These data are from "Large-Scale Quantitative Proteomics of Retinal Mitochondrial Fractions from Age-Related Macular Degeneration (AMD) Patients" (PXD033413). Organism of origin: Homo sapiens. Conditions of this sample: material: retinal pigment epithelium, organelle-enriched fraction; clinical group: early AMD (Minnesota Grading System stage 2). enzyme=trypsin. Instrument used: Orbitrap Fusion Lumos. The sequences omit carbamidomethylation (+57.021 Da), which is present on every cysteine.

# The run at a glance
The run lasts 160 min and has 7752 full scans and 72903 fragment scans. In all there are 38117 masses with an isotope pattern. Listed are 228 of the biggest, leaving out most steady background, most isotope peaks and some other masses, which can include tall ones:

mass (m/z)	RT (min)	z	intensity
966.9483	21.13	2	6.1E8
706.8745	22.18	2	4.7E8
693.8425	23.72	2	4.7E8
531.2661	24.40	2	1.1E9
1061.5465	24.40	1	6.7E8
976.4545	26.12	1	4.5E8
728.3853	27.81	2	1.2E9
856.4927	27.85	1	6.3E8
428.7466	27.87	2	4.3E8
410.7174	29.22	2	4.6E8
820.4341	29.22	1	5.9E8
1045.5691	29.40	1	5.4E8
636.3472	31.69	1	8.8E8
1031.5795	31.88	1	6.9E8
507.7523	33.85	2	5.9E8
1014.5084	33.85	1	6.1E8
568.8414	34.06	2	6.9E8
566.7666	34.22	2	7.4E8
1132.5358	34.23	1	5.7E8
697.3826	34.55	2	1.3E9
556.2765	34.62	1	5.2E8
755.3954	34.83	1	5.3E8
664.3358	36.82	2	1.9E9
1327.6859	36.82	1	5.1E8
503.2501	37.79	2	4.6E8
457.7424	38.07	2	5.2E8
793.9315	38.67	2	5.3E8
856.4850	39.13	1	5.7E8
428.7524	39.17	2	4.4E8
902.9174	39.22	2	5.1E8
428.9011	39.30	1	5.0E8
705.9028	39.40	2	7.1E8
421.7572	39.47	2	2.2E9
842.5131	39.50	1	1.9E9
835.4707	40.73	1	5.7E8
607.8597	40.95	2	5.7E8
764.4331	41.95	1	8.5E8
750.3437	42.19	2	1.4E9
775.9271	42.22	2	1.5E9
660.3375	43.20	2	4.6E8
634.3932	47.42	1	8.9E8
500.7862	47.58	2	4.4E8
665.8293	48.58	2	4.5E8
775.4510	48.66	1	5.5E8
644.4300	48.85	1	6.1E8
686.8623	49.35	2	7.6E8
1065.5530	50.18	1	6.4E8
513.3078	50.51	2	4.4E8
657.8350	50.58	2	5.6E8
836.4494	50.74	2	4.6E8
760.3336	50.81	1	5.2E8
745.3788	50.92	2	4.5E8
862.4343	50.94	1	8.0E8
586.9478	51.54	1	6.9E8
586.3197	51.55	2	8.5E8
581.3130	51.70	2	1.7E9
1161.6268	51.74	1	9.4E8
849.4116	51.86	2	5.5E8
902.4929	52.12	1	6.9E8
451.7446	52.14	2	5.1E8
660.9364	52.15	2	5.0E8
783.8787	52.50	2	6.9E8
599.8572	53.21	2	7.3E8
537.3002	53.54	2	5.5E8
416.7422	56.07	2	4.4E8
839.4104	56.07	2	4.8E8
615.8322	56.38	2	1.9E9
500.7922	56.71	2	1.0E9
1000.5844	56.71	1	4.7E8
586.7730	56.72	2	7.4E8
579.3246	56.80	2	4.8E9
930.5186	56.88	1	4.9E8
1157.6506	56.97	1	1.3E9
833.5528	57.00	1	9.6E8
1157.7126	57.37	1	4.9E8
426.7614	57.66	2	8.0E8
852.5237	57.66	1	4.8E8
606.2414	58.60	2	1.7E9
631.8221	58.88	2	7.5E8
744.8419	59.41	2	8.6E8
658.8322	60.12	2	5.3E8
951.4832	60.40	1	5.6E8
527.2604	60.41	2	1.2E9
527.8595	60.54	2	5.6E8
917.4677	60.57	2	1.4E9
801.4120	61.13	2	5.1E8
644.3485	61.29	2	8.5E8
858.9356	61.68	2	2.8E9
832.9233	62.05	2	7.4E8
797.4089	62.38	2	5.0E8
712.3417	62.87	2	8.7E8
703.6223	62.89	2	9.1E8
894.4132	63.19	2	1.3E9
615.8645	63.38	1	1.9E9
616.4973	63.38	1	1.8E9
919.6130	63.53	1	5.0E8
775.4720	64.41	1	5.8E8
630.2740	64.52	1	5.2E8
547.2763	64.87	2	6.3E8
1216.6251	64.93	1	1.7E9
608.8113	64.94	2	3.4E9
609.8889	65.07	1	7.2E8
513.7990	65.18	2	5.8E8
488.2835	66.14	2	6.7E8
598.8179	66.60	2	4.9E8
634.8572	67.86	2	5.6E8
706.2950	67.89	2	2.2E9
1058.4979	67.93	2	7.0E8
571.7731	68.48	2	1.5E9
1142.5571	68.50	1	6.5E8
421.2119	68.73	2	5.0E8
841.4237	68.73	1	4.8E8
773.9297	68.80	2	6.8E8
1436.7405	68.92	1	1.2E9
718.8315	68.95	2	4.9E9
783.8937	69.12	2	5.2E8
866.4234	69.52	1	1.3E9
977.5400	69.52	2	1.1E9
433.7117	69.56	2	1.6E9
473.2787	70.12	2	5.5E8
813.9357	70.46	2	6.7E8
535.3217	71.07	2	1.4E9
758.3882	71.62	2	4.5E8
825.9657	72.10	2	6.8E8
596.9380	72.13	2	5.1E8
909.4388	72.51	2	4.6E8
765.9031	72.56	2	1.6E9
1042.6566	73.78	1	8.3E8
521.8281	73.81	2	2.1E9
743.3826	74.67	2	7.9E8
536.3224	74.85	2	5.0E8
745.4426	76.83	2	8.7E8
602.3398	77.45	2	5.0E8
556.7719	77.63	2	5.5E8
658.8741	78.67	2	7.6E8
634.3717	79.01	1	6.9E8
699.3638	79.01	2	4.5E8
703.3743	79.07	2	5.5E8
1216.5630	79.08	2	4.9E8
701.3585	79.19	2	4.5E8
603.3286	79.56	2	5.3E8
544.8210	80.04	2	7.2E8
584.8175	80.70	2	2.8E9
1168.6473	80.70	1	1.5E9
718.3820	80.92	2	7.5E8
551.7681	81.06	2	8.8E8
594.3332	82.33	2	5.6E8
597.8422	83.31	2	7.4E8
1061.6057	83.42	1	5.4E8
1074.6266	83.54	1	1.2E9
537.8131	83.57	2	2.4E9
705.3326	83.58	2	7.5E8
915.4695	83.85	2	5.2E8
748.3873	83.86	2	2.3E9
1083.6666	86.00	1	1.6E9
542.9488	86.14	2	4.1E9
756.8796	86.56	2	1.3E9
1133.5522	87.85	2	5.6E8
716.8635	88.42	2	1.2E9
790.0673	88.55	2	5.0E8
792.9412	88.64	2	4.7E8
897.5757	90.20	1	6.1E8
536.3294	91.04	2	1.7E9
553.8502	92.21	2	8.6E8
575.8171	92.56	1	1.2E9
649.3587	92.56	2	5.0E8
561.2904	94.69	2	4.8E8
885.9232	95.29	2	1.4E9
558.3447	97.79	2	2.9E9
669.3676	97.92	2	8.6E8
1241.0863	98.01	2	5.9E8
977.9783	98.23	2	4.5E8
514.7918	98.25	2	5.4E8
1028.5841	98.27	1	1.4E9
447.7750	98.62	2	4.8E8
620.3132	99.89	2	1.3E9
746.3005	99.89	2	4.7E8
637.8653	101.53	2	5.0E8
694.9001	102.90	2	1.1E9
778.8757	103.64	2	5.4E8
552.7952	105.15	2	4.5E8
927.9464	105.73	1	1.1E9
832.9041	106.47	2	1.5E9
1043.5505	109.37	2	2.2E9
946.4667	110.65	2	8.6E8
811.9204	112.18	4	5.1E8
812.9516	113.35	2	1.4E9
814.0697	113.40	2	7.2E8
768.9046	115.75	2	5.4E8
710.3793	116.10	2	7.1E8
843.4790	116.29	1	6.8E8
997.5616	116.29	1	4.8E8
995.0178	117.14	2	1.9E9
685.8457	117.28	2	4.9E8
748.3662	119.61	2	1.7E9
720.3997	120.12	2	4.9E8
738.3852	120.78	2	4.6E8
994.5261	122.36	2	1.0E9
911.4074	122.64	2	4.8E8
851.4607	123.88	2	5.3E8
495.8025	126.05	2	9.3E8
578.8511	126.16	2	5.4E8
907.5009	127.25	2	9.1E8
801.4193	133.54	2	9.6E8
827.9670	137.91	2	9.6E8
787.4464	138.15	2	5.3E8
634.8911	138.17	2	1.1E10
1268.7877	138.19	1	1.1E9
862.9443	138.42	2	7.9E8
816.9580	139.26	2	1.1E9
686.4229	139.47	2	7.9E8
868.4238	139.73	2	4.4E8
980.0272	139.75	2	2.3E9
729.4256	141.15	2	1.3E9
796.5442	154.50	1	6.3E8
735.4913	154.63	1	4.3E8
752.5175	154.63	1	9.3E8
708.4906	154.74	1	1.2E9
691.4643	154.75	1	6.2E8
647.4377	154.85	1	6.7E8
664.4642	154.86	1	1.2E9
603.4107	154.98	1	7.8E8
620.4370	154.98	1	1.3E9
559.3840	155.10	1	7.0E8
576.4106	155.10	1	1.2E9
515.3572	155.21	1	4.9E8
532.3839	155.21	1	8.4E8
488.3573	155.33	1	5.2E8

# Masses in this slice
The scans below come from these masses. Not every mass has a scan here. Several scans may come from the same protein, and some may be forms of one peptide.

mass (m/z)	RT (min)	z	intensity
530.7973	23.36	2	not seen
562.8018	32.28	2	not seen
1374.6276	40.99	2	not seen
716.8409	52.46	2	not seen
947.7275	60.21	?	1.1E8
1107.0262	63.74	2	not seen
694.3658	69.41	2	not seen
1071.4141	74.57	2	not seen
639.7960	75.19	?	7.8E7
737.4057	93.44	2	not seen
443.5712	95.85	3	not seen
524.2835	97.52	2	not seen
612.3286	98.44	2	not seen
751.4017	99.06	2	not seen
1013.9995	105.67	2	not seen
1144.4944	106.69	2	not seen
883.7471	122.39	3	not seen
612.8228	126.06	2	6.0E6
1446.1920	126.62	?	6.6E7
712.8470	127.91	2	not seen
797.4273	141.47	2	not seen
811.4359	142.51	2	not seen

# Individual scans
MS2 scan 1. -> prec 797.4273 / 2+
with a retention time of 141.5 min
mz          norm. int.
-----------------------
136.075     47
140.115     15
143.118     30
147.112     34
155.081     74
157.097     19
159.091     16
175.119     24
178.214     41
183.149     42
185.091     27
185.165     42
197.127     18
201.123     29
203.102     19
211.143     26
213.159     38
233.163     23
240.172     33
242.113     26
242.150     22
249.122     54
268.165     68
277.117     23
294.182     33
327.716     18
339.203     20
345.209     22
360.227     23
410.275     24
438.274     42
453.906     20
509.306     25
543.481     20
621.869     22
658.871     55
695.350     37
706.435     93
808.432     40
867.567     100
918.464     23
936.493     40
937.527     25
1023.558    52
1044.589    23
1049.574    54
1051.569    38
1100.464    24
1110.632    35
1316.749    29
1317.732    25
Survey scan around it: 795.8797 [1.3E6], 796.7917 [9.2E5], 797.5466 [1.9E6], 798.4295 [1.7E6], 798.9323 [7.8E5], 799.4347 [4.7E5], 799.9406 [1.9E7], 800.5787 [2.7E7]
Interpretation: unidentified

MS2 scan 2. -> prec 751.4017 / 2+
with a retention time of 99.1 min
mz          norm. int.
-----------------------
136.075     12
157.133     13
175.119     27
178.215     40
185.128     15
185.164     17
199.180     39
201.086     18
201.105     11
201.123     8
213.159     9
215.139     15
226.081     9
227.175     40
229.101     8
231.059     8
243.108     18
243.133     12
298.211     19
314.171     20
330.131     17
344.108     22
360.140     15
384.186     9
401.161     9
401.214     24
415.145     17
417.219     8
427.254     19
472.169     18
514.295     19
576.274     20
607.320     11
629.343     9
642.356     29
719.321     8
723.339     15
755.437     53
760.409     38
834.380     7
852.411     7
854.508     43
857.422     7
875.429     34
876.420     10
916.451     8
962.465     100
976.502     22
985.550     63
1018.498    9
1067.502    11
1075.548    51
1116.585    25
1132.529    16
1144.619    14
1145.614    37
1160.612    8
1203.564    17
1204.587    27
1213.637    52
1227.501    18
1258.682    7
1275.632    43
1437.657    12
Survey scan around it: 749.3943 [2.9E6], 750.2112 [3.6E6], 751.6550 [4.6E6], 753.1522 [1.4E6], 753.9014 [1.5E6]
Interpretation: LLAELSS(fo)PFVNQR
Reliability: fairly high
Other contenders: none
Protein: TLC domain-containing protein 4 (TLCD4, Q96MV1)
Marked peaks: 175.119 = y1; 199.180 = a2; 227.175 = b2; 298.211 = b3; 314.171 = int(LAE); 417.219 = y3; 427.254 = b4; 760.409 = y6; 857.422 = y7-H2O; 875.429 = y7; 962.465 = y8; 1075.548 = y9; 1204.587 = y10; 1275.632 = y11

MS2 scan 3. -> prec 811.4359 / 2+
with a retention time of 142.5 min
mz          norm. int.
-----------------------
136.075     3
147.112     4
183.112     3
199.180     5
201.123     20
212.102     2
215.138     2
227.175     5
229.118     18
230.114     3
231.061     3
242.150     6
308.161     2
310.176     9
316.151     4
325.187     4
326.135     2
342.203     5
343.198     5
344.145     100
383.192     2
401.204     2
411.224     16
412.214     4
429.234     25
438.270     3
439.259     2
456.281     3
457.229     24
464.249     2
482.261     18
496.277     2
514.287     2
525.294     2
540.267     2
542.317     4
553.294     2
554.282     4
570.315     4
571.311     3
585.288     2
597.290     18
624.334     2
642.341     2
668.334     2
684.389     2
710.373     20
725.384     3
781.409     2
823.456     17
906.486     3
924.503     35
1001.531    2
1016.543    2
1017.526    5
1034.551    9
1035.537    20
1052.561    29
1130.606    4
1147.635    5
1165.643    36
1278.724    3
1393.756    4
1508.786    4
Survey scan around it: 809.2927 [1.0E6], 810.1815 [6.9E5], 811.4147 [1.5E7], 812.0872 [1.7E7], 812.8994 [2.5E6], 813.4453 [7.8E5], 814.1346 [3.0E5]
Interpretation: IDDILQTLLDATYK
Reliability: high
Other contenders: none
Protein: Lanosterol 14-alpha demethylase (CYP51A1, Q16850)
Marked peaks: 136.075 = Imm-Y; 147.112 = y1; 199.180 = int(IL-CO); 201.123 = a2; 212.102 = int(QT-H2O); 215.138 = int(TL); 227.175 = int(IL); 229.118 = b2; 230.114 = int(QT); 231.061 = int(DD); 242.150 = int(LQ); 310.176 = y2; 316.151 = a3; 325.187 = int(LQT-H2O); 326.135 = b3-H2O; 342.203 = int(DIL); 343.198 = int(LQT); 344.145 = b3; 401.204 = int(LDAT); 411.224 = y3; 429.234 = a4; 456.281 = int(ILQT); 457.229 = b4; 464.249 = y4-H2O; 482.261 = y4; 542.317 = a5; 570.315 = b5; 597.290 = y5; 710.373 = y6; 781.409 = b7-H2O; 823.456 = y7; 906.486 = y8-H2O; 924.503 = y8; 1034.551 = y9-H2O; 1035.537 = y9-NH3; 1052.561 = y9; 1147.635 = y10-H2O; 1165.643 = y10; 1278.724 = y11; 1393.756 = y12; 1508.786 = y13

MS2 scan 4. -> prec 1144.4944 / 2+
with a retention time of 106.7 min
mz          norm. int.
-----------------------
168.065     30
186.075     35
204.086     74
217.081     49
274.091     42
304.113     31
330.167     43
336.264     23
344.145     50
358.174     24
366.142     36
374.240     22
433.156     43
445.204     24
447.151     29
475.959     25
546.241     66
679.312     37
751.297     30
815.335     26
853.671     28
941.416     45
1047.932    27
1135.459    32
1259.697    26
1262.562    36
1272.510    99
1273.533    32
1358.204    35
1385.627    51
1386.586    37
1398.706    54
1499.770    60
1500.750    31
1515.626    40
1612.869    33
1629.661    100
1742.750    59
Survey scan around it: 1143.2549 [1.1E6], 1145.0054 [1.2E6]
Interpretation: SESELIDELSEDFDRSECK
Reliability: high
Other contenders: none
Protein: Calpastatin (CAST, P20810)
Marked peaks: 217.081 = b2; 304.113 = b3; 330.167 = int(SEL); 433.156 = b4; 546.241 = b5; 679.312 = y5; 815.335 = y13²⁺; 941.416 = y7; 1272.510 = y10; 1629.661 = y13; 1742.750 = y14

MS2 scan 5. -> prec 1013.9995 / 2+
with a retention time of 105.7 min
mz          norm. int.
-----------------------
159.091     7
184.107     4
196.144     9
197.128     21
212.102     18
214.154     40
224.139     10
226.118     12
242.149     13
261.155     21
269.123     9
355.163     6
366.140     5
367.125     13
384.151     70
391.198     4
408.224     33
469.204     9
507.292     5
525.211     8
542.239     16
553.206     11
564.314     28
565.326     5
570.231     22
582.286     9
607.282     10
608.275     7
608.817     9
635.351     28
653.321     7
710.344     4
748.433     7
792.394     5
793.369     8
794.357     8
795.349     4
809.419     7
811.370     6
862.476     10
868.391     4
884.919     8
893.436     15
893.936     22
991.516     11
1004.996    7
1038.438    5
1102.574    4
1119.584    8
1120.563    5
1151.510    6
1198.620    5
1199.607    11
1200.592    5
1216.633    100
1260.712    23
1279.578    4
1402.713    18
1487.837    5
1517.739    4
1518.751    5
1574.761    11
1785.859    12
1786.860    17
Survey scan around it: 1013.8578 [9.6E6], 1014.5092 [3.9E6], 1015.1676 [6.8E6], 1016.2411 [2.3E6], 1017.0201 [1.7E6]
Interpretation: QLPNGDWPQENIAGVFNK
Reliability: high
Other contenders: none
Protein: Lanosterol synthase (LSS, P48449)
Marked peaks: 159.091 = Imm-W; 184.107 = int(PN-CO); 212.102 = int(PN); 214.154 = a2; 224.139 = b2-H2O; 226.118 = int(PQ); 242.149 = b2; 261.155 = y2; 269.123 = int(PNG); 355.163 = int(PQE); 384.151 = int(PNGD); 391.198 = y3-NH3; 408.224 = y3; 469.204 = int(PQEN); 507.292 = y4; 564.314 = y5; 570.231 = int(PNGDW); 582.286 = int(PQENI); 607.282 = b6-H2O; 608.275 = b6-NH3; 608.817 = y11²⁺; 635.351 = y6; 653.321 = int(PQENIA); 748.433 = y7; 793.369 = b7-H2O; 794.357 = b7-NH3; 811.370 = b7; 862.476 = y8; 884.919 = y16-NH3²⁺; 893.436 = y16²⁺; 893.936 = y16²⁺ 13C; 991.516 = y9; 1004.996 = prec-H2O²⁺; 1119.584 = y10; 1198.620 = y11-H2O; 1199.607 = y11-NH3; 1216.633 = y11; 1279.578 = b11; 1402.713 = y12; 1517.739 = y13; 1518.751 = y13 13C; 1574.761 = y14; 1785.859 = y16; 1786.860 = y16 13C

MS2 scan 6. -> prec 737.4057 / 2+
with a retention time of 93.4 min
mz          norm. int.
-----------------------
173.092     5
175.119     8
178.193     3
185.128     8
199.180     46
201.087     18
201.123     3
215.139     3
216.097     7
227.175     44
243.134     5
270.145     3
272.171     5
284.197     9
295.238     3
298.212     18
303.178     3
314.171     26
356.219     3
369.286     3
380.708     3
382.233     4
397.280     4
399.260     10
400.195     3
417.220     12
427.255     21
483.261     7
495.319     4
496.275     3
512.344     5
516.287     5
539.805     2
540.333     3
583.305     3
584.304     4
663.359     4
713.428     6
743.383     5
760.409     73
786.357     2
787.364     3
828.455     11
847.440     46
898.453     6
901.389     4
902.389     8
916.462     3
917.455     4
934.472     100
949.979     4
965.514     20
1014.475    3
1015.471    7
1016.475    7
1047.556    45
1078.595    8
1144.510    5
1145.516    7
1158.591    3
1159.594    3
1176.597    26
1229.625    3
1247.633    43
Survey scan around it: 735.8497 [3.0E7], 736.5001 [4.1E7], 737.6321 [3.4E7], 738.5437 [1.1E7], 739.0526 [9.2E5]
Against scan 2, this peptide measures about 27.99 Da lighter. Shared peaks include that scan's b2, b3, b4, y1, y3 and y6. Moved by the same mass: that scan's y7 to 847.440, y8 to 934.472, y9 to 1047.556, y10 to 1176.597, y11 to 1247.633.
Interpretation: LLAELSSPFVNQR
Reliability: high
Other contenders: none
Protein: TLC domain-containing protein 4 (TLCD4, Q96MV1)
Marked peaks: 173.092 = int(AE-CO); 175.119 = y1; 185.128 = int(LA); 199.180 = a2; 201.087 = int(AE); 201.123 = int(LS); 215.139 = int(EL-CO); 227.175 = b2; 243.134 = int(EL); 298.212 = b3; 303.178 = y2; 314.171 = int(LAE); 380.708 = y6²⁺; 399.260 = a4; 400.195 = y3-NH3; 417.220 = y3; 427.255 = b4; 512.344 = a5; 516.287 = y4; 540.333 = b5; 663.359 = y5; 743.383 = y6-NH3; 760.409 = y6; 847.440 = y7; 916.462 = y8-H2O; 934.472 = y8; 1047.556 = y9; 1158.591 = y10-H2O; 1159.594 = y10-H2O 13C; 1176.597 = y10; 1229.625 = y11-H2O; 1247.633 = y11
Probable second peptide in the scan: LGLLLHDSIQIPR, 2+, precursor 737.94. Ions: 272.171 = y2; 284.197 = b3; 397.280 = b4; 713.428 = y6; 828.455 = y7; 965.514 = y8; 1078.595 = y9

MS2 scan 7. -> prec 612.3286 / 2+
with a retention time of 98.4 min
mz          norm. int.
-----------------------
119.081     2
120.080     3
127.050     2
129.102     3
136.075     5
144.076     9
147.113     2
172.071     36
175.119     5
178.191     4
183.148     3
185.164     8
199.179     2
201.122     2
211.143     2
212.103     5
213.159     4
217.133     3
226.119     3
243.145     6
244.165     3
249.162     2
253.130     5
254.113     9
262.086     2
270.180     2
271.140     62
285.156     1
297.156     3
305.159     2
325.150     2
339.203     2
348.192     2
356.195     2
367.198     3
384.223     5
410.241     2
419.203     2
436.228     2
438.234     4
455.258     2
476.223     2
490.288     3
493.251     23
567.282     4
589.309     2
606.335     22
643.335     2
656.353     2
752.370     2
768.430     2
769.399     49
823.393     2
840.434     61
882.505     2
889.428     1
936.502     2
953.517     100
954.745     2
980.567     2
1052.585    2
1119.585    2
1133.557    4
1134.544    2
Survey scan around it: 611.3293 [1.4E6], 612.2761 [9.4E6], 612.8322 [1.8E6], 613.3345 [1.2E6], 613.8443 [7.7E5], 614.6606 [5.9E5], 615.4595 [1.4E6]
Interpretation: NGVLAYIGNFR
Reliability: high
Other contenders: none
Protein: TLC domain-containing protein 4 (TLCD4, Q96MV1)
Marked peaks: 120.080 = Imm-F; 136.075 = Imm-Y; 144.076 = a2; 172.071 = b2; 175.119 = y1; 185.164 = int(VL-CO); 213.159 = int(VL); 243.145 = a3; 253.130 = b3-H2O; 254.113 = b3-NH3; 270.180 = int(GVL); 271.140 = b3; 285.156 = int(IGN); 305.159 = y2-NH3; 348.192 = int(LAY); 367.198 = b4-NH3; 384.223 = b4; 419.203 = y3-NH3; 436.228 = y3; 438.234 = b5-NH3; 455.258 = b5; 476.223 = y4-NH3; 493.251 = y4; 589.309 = y5-NH3; 606.335 = y5; 752.370 = y6-NH3; 769.399 = y6; 840.434 = y7; 953.517 = y8; 1052.585 = y9

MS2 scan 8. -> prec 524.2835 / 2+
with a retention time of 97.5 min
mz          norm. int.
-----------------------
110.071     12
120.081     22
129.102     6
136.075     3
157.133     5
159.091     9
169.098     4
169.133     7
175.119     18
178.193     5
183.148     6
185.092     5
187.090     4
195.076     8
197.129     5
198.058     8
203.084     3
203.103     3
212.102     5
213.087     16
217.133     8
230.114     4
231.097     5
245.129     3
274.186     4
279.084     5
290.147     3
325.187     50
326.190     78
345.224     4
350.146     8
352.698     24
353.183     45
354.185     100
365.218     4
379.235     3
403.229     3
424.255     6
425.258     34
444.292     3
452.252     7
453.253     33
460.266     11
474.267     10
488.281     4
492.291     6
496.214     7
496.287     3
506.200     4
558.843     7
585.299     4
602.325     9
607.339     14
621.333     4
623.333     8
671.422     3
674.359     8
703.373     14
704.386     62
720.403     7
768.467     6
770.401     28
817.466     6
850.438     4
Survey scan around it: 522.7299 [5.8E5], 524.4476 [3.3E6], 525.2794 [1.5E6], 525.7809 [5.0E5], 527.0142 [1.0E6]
Interpretation: ETLPFWVR
Reliability: high
Other contenders: none
Protein: Lactosylceramide alpha-2,3-sialyltransferase (ST3GAL5, Q9UNP4)
Marked peaks: 120.081 = Imm-F; 159.091 = Imm-W; 175.119 = y1; 203.103 = a2; 213.087 = b2-H2O; 231.097 = b2; 274.186 = y2; 352.698 = y5²⁺; 460.266 = y3; 607.339 = y4; 704.386 = y5; 817.466 = y6

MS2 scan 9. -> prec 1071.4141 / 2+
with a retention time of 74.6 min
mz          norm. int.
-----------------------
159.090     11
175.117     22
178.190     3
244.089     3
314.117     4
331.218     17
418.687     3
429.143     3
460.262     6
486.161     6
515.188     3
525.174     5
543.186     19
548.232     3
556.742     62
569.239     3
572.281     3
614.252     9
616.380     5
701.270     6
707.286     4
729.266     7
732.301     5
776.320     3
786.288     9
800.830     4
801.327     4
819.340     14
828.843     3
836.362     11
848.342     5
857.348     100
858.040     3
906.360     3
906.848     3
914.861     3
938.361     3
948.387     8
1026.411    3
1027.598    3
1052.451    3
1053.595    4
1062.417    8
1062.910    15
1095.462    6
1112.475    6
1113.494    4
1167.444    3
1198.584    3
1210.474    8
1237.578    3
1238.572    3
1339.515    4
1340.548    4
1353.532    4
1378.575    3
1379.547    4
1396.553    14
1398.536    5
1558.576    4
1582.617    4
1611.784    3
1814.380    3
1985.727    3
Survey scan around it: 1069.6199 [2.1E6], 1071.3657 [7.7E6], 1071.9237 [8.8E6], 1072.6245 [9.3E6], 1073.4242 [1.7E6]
Interpretation: (pyro)-QMADGGWGEDFESCEERR
Reliability: high
Other contenders: none
Protein: Lanosterol synthase (LSS, P48449)
Marked peaks: 159.090 = Imm-W; 175.117 = y1; 314.117 = b3; 331.218 = y2; 429.143 = b4; 460.262 = y3; 486.161 = b5; 515.188 = a6; 525.174 = b6-H2O; 543.186 = b6; 572.281 = y4-NH3; 614.252 = y9²⁺; 701.270 = a7; 707.286 = y11²⁺; 729.266 = b7; 732.301 = y5-NH3; 786.288 = b8; 819.340 = y6-NH3; 828.843 = y13²⁺; 836.362 = y6; 848.342 = y14-H2O²⁺; 857.348 = y14²⁺; 914.861 = y15²⁺; 948.387 = y7-NH3; 1062.417 = prec-H2O²⁺; 1062.910 = prec-NH3²⁺; 1095.462 = y8-NH3; 1112.475 = y8; 1210.474 = y9-NH3; 1339.515 = y10-NH3; 1396.553 = y11-NH3; 1582.617 = y12-NH3

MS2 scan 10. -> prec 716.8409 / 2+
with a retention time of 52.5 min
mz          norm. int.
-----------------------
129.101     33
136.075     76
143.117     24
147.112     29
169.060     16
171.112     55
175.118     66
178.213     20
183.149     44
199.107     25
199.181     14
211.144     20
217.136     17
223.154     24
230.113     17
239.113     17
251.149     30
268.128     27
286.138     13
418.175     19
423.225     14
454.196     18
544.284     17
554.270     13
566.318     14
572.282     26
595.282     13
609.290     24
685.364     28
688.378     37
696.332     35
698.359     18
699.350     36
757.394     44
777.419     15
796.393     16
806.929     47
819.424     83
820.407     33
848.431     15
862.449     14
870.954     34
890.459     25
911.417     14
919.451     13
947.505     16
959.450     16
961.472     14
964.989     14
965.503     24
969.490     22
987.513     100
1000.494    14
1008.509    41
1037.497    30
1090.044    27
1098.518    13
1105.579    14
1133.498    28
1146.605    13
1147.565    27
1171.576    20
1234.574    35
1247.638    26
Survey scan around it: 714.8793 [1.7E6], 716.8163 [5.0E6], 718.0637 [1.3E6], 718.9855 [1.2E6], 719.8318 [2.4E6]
Interpretation: PTSCPAPIGEFEK
Reliability: high
Other contenders: none
Protein: SPARC (SPARC, P09486)
Marked peaks: 129.101 = y1-H2O; 147.112 = y1; 171.112 = a2; 199.107 = b2; 268.128 = b3-H2O; 286.138 = b3; 423.225 = y3; 609.290 = y5; 819.424 = y7; 890.459 = y8; 969.490 = y9-H2O; 987.513 = y9; 1234.574 = y11

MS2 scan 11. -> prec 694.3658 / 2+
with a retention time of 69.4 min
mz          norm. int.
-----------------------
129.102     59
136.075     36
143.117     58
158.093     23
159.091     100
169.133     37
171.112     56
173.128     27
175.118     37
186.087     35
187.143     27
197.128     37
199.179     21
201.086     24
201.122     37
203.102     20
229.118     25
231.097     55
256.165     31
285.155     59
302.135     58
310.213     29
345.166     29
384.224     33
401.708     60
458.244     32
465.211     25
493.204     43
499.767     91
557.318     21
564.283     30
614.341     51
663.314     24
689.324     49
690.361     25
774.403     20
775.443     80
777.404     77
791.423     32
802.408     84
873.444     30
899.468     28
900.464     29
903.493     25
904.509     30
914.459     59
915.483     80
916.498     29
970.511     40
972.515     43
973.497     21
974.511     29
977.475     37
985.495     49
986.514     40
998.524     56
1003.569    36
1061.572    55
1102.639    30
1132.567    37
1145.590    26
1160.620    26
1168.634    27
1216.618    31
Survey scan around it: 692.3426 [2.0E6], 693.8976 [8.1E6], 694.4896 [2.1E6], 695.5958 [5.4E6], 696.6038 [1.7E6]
Interpretation: GVVFAHYGPVWR
Reliability: high
Other contenders: none
Protein: Cytochrome P450 2U1 (CYP2U1, Q7Z449)
Marked peaks: 129.102 = a2; 136.075 = Imm-Y; 158.093 = y1-NH3; 159.091 = Imm-W; 175.118 = y1; 256.165 = b3; 557.318 = y4; 614.341 = y5; 774.403 = b7; 777.404 = y6; 914.459 = y7; 985.495 = y8; 1132.567 = y9

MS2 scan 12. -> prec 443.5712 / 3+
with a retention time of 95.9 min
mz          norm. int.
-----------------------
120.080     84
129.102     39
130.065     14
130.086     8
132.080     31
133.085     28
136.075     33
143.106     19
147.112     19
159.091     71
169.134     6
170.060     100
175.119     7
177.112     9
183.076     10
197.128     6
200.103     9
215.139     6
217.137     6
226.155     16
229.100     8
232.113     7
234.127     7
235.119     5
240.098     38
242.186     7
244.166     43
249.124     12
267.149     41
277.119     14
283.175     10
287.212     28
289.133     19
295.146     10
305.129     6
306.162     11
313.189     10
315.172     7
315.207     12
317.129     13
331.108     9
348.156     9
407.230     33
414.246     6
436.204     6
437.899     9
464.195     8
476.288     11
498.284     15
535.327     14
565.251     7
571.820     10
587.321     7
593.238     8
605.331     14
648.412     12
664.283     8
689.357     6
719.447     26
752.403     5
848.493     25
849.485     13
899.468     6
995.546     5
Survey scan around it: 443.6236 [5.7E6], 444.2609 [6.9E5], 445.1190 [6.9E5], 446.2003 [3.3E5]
Interpretation: WFFEALKYPK
Reliability: high
Other contenders: none
Protein: TLC domain-containing protein 4 (TLCD4, Q96MV1)
Marked peaks: 120.080 = Imm-F; 129.102 = y1-H2O; 130.086 = y1-NH3; 136.075 = Imm-Y; 147.112 = y1; 159.091 = Imm-W; 226.155 = y2-H2O; 244.166 = y2; 306.162 = a2; 348.156 = int(FEA); 407.230 = y3; 437.899 = prec-NH3³⁺; 476.288 = int(ALKY); 498.284 = y8²⁺; 535.327 = y4; 571.820 = y9²⁺; 648.412 = y5; 719.447 = y6; 848.493 = y7

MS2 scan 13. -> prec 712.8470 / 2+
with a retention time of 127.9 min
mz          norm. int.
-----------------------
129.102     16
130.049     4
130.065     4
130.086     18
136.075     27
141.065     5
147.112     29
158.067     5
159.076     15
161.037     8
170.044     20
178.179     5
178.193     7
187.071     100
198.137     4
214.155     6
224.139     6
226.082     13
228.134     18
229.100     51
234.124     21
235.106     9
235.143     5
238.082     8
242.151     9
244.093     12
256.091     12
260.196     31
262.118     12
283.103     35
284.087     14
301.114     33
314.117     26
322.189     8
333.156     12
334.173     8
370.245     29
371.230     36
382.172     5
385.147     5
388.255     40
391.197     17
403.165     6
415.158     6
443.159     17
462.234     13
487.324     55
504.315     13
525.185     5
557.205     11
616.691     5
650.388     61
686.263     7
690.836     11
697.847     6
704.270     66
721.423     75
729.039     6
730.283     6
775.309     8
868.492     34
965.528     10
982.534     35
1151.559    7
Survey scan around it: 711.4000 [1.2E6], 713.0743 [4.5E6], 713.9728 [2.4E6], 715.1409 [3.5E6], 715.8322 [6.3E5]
Interpretation: no peptide assigned

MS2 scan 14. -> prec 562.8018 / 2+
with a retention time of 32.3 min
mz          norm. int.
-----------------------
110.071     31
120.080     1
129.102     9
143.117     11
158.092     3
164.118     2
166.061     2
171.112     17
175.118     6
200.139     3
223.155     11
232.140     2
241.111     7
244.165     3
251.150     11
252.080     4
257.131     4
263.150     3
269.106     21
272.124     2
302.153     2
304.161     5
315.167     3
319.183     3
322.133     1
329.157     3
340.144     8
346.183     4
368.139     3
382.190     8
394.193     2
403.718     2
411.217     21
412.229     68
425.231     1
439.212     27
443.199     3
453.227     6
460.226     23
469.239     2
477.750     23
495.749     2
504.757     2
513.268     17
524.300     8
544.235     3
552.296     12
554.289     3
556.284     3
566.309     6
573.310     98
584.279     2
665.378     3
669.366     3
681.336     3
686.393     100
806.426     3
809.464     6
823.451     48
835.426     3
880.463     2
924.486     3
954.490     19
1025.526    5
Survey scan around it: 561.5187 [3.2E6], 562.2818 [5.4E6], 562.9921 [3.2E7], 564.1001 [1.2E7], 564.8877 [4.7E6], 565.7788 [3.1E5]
Interpretation: VAMHILNNGR
Reliability: high
Other contenders: none
Protein: Very long-chain specific acyl-CoA dehydrogenase, mitochondrial (ACADVL, P49748)
Marked peaks: 110.071 = Imm-H; 143.117 = a2; 158.092 = y1-NH3; 171.112 = b2; 175.118 = y1; 223.155 = int(HI-CO); 232.140 = y2; 241.111 = int(MH-CO); 251.150 = int(HI); 269.106 = int(MH); 302.153 = b3; 329.157 = y3-NH3; 340.144 = int(AMH); 346.183 = y3; 382.190 = int(MHI); 403.718 = y7-NH3²⁺; 411.217 = a4; 412.229 = y7²⁺; 439.212 = b4; 443.199 = y4-NH3; 453.227 = int(AMHI); 460.226 = y4; 469.239 = y8-NH3²⁺; 477.750 = y8²⁺; 504.757 = y9-NH3²⁺; 513.268 = y9²⁺; 524.300 = a5; 552.296 = b5; 554.289 = prec-NH3²⁺; 556.284 = y5-NH3; 573.310 = y5; 665.378 = b6; 669.366 = y6-NH3; 686.393 = y6; 806.426 = y7-NH3; 823.451 = y7; 954.490 = y8; 1025.526 = y9

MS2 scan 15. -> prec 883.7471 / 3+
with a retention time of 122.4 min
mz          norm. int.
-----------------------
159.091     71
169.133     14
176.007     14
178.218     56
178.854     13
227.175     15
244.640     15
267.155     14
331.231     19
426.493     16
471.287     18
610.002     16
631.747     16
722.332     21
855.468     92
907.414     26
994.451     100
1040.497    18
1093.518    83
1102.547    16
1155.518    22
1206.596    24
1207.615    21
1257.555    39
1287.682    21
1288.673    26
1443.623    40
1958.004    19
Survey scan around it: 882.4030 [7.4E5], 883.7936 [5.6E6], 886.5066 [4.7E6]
Interpretation: KGGFSFSTLDCGWIVSDCTAEALK
Reliability: fairly high
Other contenders: none
Protein: Lanosterol synthase (LSS, P48449)
Marked peaks: 159.091 = Imm-W; 331.231 = y3; 722.332 = b13²⁺; 907.414 = y8; 994.451 = y9; 1040.497 = b10; 1093.518 = y10; 1206.596 = y11; 1257.555 = b12; 1443.623 = b13

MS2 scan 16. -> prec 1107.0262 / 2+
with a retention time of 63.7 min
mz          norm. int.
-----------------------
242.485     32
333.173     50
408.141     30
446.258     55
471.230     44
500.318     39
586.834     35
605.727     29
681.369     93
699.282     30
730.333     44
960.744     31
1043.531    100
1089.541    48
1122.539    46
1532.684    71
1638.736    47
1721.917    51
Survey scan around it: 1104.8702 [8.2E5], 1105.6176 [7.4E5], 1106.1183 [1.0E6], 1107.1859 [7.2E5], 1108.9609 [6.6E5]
Interpretation: GRQEPIPSDAAQEMQELGEK
Reliability: fairly high
Other contenders: none
Protein: FYVE and coiled-coil domain-containing protein 1 (FYCO1, Q9BQS8)
Marked peaks: 333.173 = y3; 446.258 = y4; 471.230 = b4; 681.369 = b6; 1122.539 = b11; 1532.684 = y14; 1638.736 = b15

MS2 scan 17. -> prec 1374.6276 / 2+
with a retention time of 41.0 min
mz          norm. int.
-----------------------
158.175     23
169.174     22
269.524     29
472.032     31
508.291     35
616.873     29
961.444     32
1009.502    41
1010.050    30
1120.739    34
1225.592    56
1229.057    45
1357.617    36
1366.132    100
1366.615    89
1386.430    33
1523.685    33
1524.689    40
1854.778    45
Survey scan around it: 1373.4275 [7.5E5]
Interpretation: YESQLSTNEEKVDTDDRTEGYLR
Reliability: low
Other contenders: none
Protein: Zinc transporter ZIP6 (SLC39A6, Q13433), if the peptide is right
Marked peaks: 508.291 = y4; 961.444 = y16-H2O²⁺; 1009.502 = y8; 1225.592 = y10; 1366.132 = prec-NH3²⁺; 1523.685 = b13; 1524.689 = b13 13C; 1854.778 = b16

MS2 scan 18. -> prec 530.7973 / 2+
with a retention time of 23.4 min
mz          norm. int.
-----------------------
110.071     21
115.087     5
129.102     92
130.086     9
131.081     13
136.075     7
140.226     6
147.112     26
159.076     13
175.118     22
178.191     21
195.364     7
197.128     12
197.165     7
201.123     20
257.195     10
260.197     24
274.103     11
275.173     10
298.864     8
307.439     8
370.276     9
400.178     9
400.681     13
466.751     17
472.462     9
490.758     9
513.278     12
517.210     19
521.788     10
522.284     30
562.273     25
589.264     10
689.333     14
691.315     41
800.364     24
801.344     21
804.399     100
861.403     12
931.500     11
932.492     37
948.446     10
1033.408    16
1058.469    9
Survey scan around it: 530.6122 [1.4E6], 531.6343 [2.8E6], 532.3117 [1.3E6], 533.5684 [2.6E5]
Interpretation: KKIEWNSR
Reliability: high
Other contenders: none
Protein: TLC domain-containing protein 4 (TLCD4, Q96MV1)
Marked peaks: 175.118 = y1; 257.195 = b2; 370.276 = b3; 466.751 = y7²⁺; 521.788 = prec-H2O²⁺; 522.284 = prec-NH3²⁺; 562.273 = y4; 691.315 = y5; 804.399 = y6; 932.492 = y7

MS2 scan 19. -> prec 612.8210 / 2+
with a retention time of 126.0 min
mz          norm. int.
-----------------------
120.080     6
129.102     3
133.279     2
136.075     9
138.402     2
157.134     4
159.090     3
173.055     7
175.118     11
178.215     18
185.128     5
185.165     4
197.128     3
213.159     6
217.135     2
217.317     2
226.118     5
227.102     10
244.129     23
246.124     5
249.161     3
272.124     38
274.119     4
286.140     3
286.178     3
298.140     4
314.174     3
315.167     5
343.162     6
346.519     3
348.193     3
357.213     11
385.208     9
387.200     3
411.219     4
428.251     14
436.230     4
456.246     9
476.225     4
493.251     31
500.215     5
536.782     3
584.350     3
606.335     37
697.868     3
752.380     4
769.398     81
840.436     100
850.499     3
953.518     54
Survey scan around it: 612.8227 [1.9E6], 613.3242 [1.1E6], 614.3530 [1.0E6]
Compared with scan 7, this peptide measures about 0.98 Da heavier. Shared peaks include scan 7's y1, y3, y4, y5, y6, y7 and y8. Shifted by that mass: that scan's b2 to 173.055, b3 to 272.124, b4 to 385.208, b5 to 456.246.
Interpretation: N(deam)GVLAYIGNFR
Reliability: high
Other contenders: none
Protein: TLC domain-containing protein 4 (TLCD4, Q96MV1)
Marked peaks: 120.080 = Imm-F; 136.075 = Imm-Y; 157.134 = int(LA-CO); 173.055 = b2; 175.118 = y1; 185.128 = int(LA); 185.165 = int(VL-CO); 213.159 = int(VL); 244.129 = a3; 272.124 = b3; 348.193 = int(LAY); 357.213 = a4; 385.208 = b4; 428.251 = a5; 436.230 = y3; 456.246 = b5; 476.225 = y4-NH3; 493.251 = y4; 606.335 = y5; 769.398 = y6; 840.436 = y7; 953.518 = y8

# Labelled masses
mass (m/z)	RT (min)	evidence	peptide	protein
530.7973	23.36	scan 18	KKIEWNSR	TLCD4
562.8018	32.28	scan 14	VAMHILNNGR	ACADVL
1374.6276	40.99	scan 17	YESQLSTNEEKVDTDDRTEGYLR (uncertain)	SLC39A6, if the peptide is right
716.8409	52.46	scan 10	PTSCPAPIGEFEK	SPARC
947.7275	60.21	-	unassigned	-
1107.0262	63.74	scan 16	GRQEPIPSDAAQEMQELGEK	FYCO1
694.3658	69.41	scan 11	GVVFAHYGPVWR	CYP2U1
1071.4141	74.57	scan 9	(pyro)-QMADGGWGEDFESCEERR	LSS
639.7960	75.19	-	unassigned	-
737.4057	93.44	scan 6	LLAELSSPFVNQR	TLCD4
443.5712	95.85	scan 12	WFFEALKYPK	TLCD4
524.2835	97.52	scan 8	ETLPFWVR	ST3GAL5
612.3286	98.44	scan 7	NGVLAYIGNFR	TLCD4
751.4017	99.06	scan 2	LLAELSS(fo)PFVNQR	TLCD4
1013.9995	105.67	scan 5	QLPNGDWPQENIAGVFNK	LSS
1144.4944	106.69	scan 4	SESELIDELSEDFDRSECK	CAST
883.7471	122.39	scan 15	KGGFSFSTLDCGWIVSDCTAEALK	LSS
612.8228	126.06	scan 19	N(deam)GVLAYIGNFR	TLCD4
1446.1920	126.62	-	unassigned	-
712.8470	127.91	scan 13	unassigned	-
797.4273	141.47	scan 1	unassigned	-
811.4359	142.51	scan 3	IDDILQTLLDATYK	CYP51A1

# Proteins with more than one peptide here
- Scans 2, 6, 7, 12, 18 and 19: 4 peptides of TLC domain-containing protein 4 (TLCD4, Q96MV1). These scans cover residues 45-52 and 135-168 of its 263 residues.
- Scans 5, 9 and 15: 3 peptides of Lanosterol synthase (LSS, P48449). These scans cover residues 439-462, 623-640 and 681-698 of its 732 residues.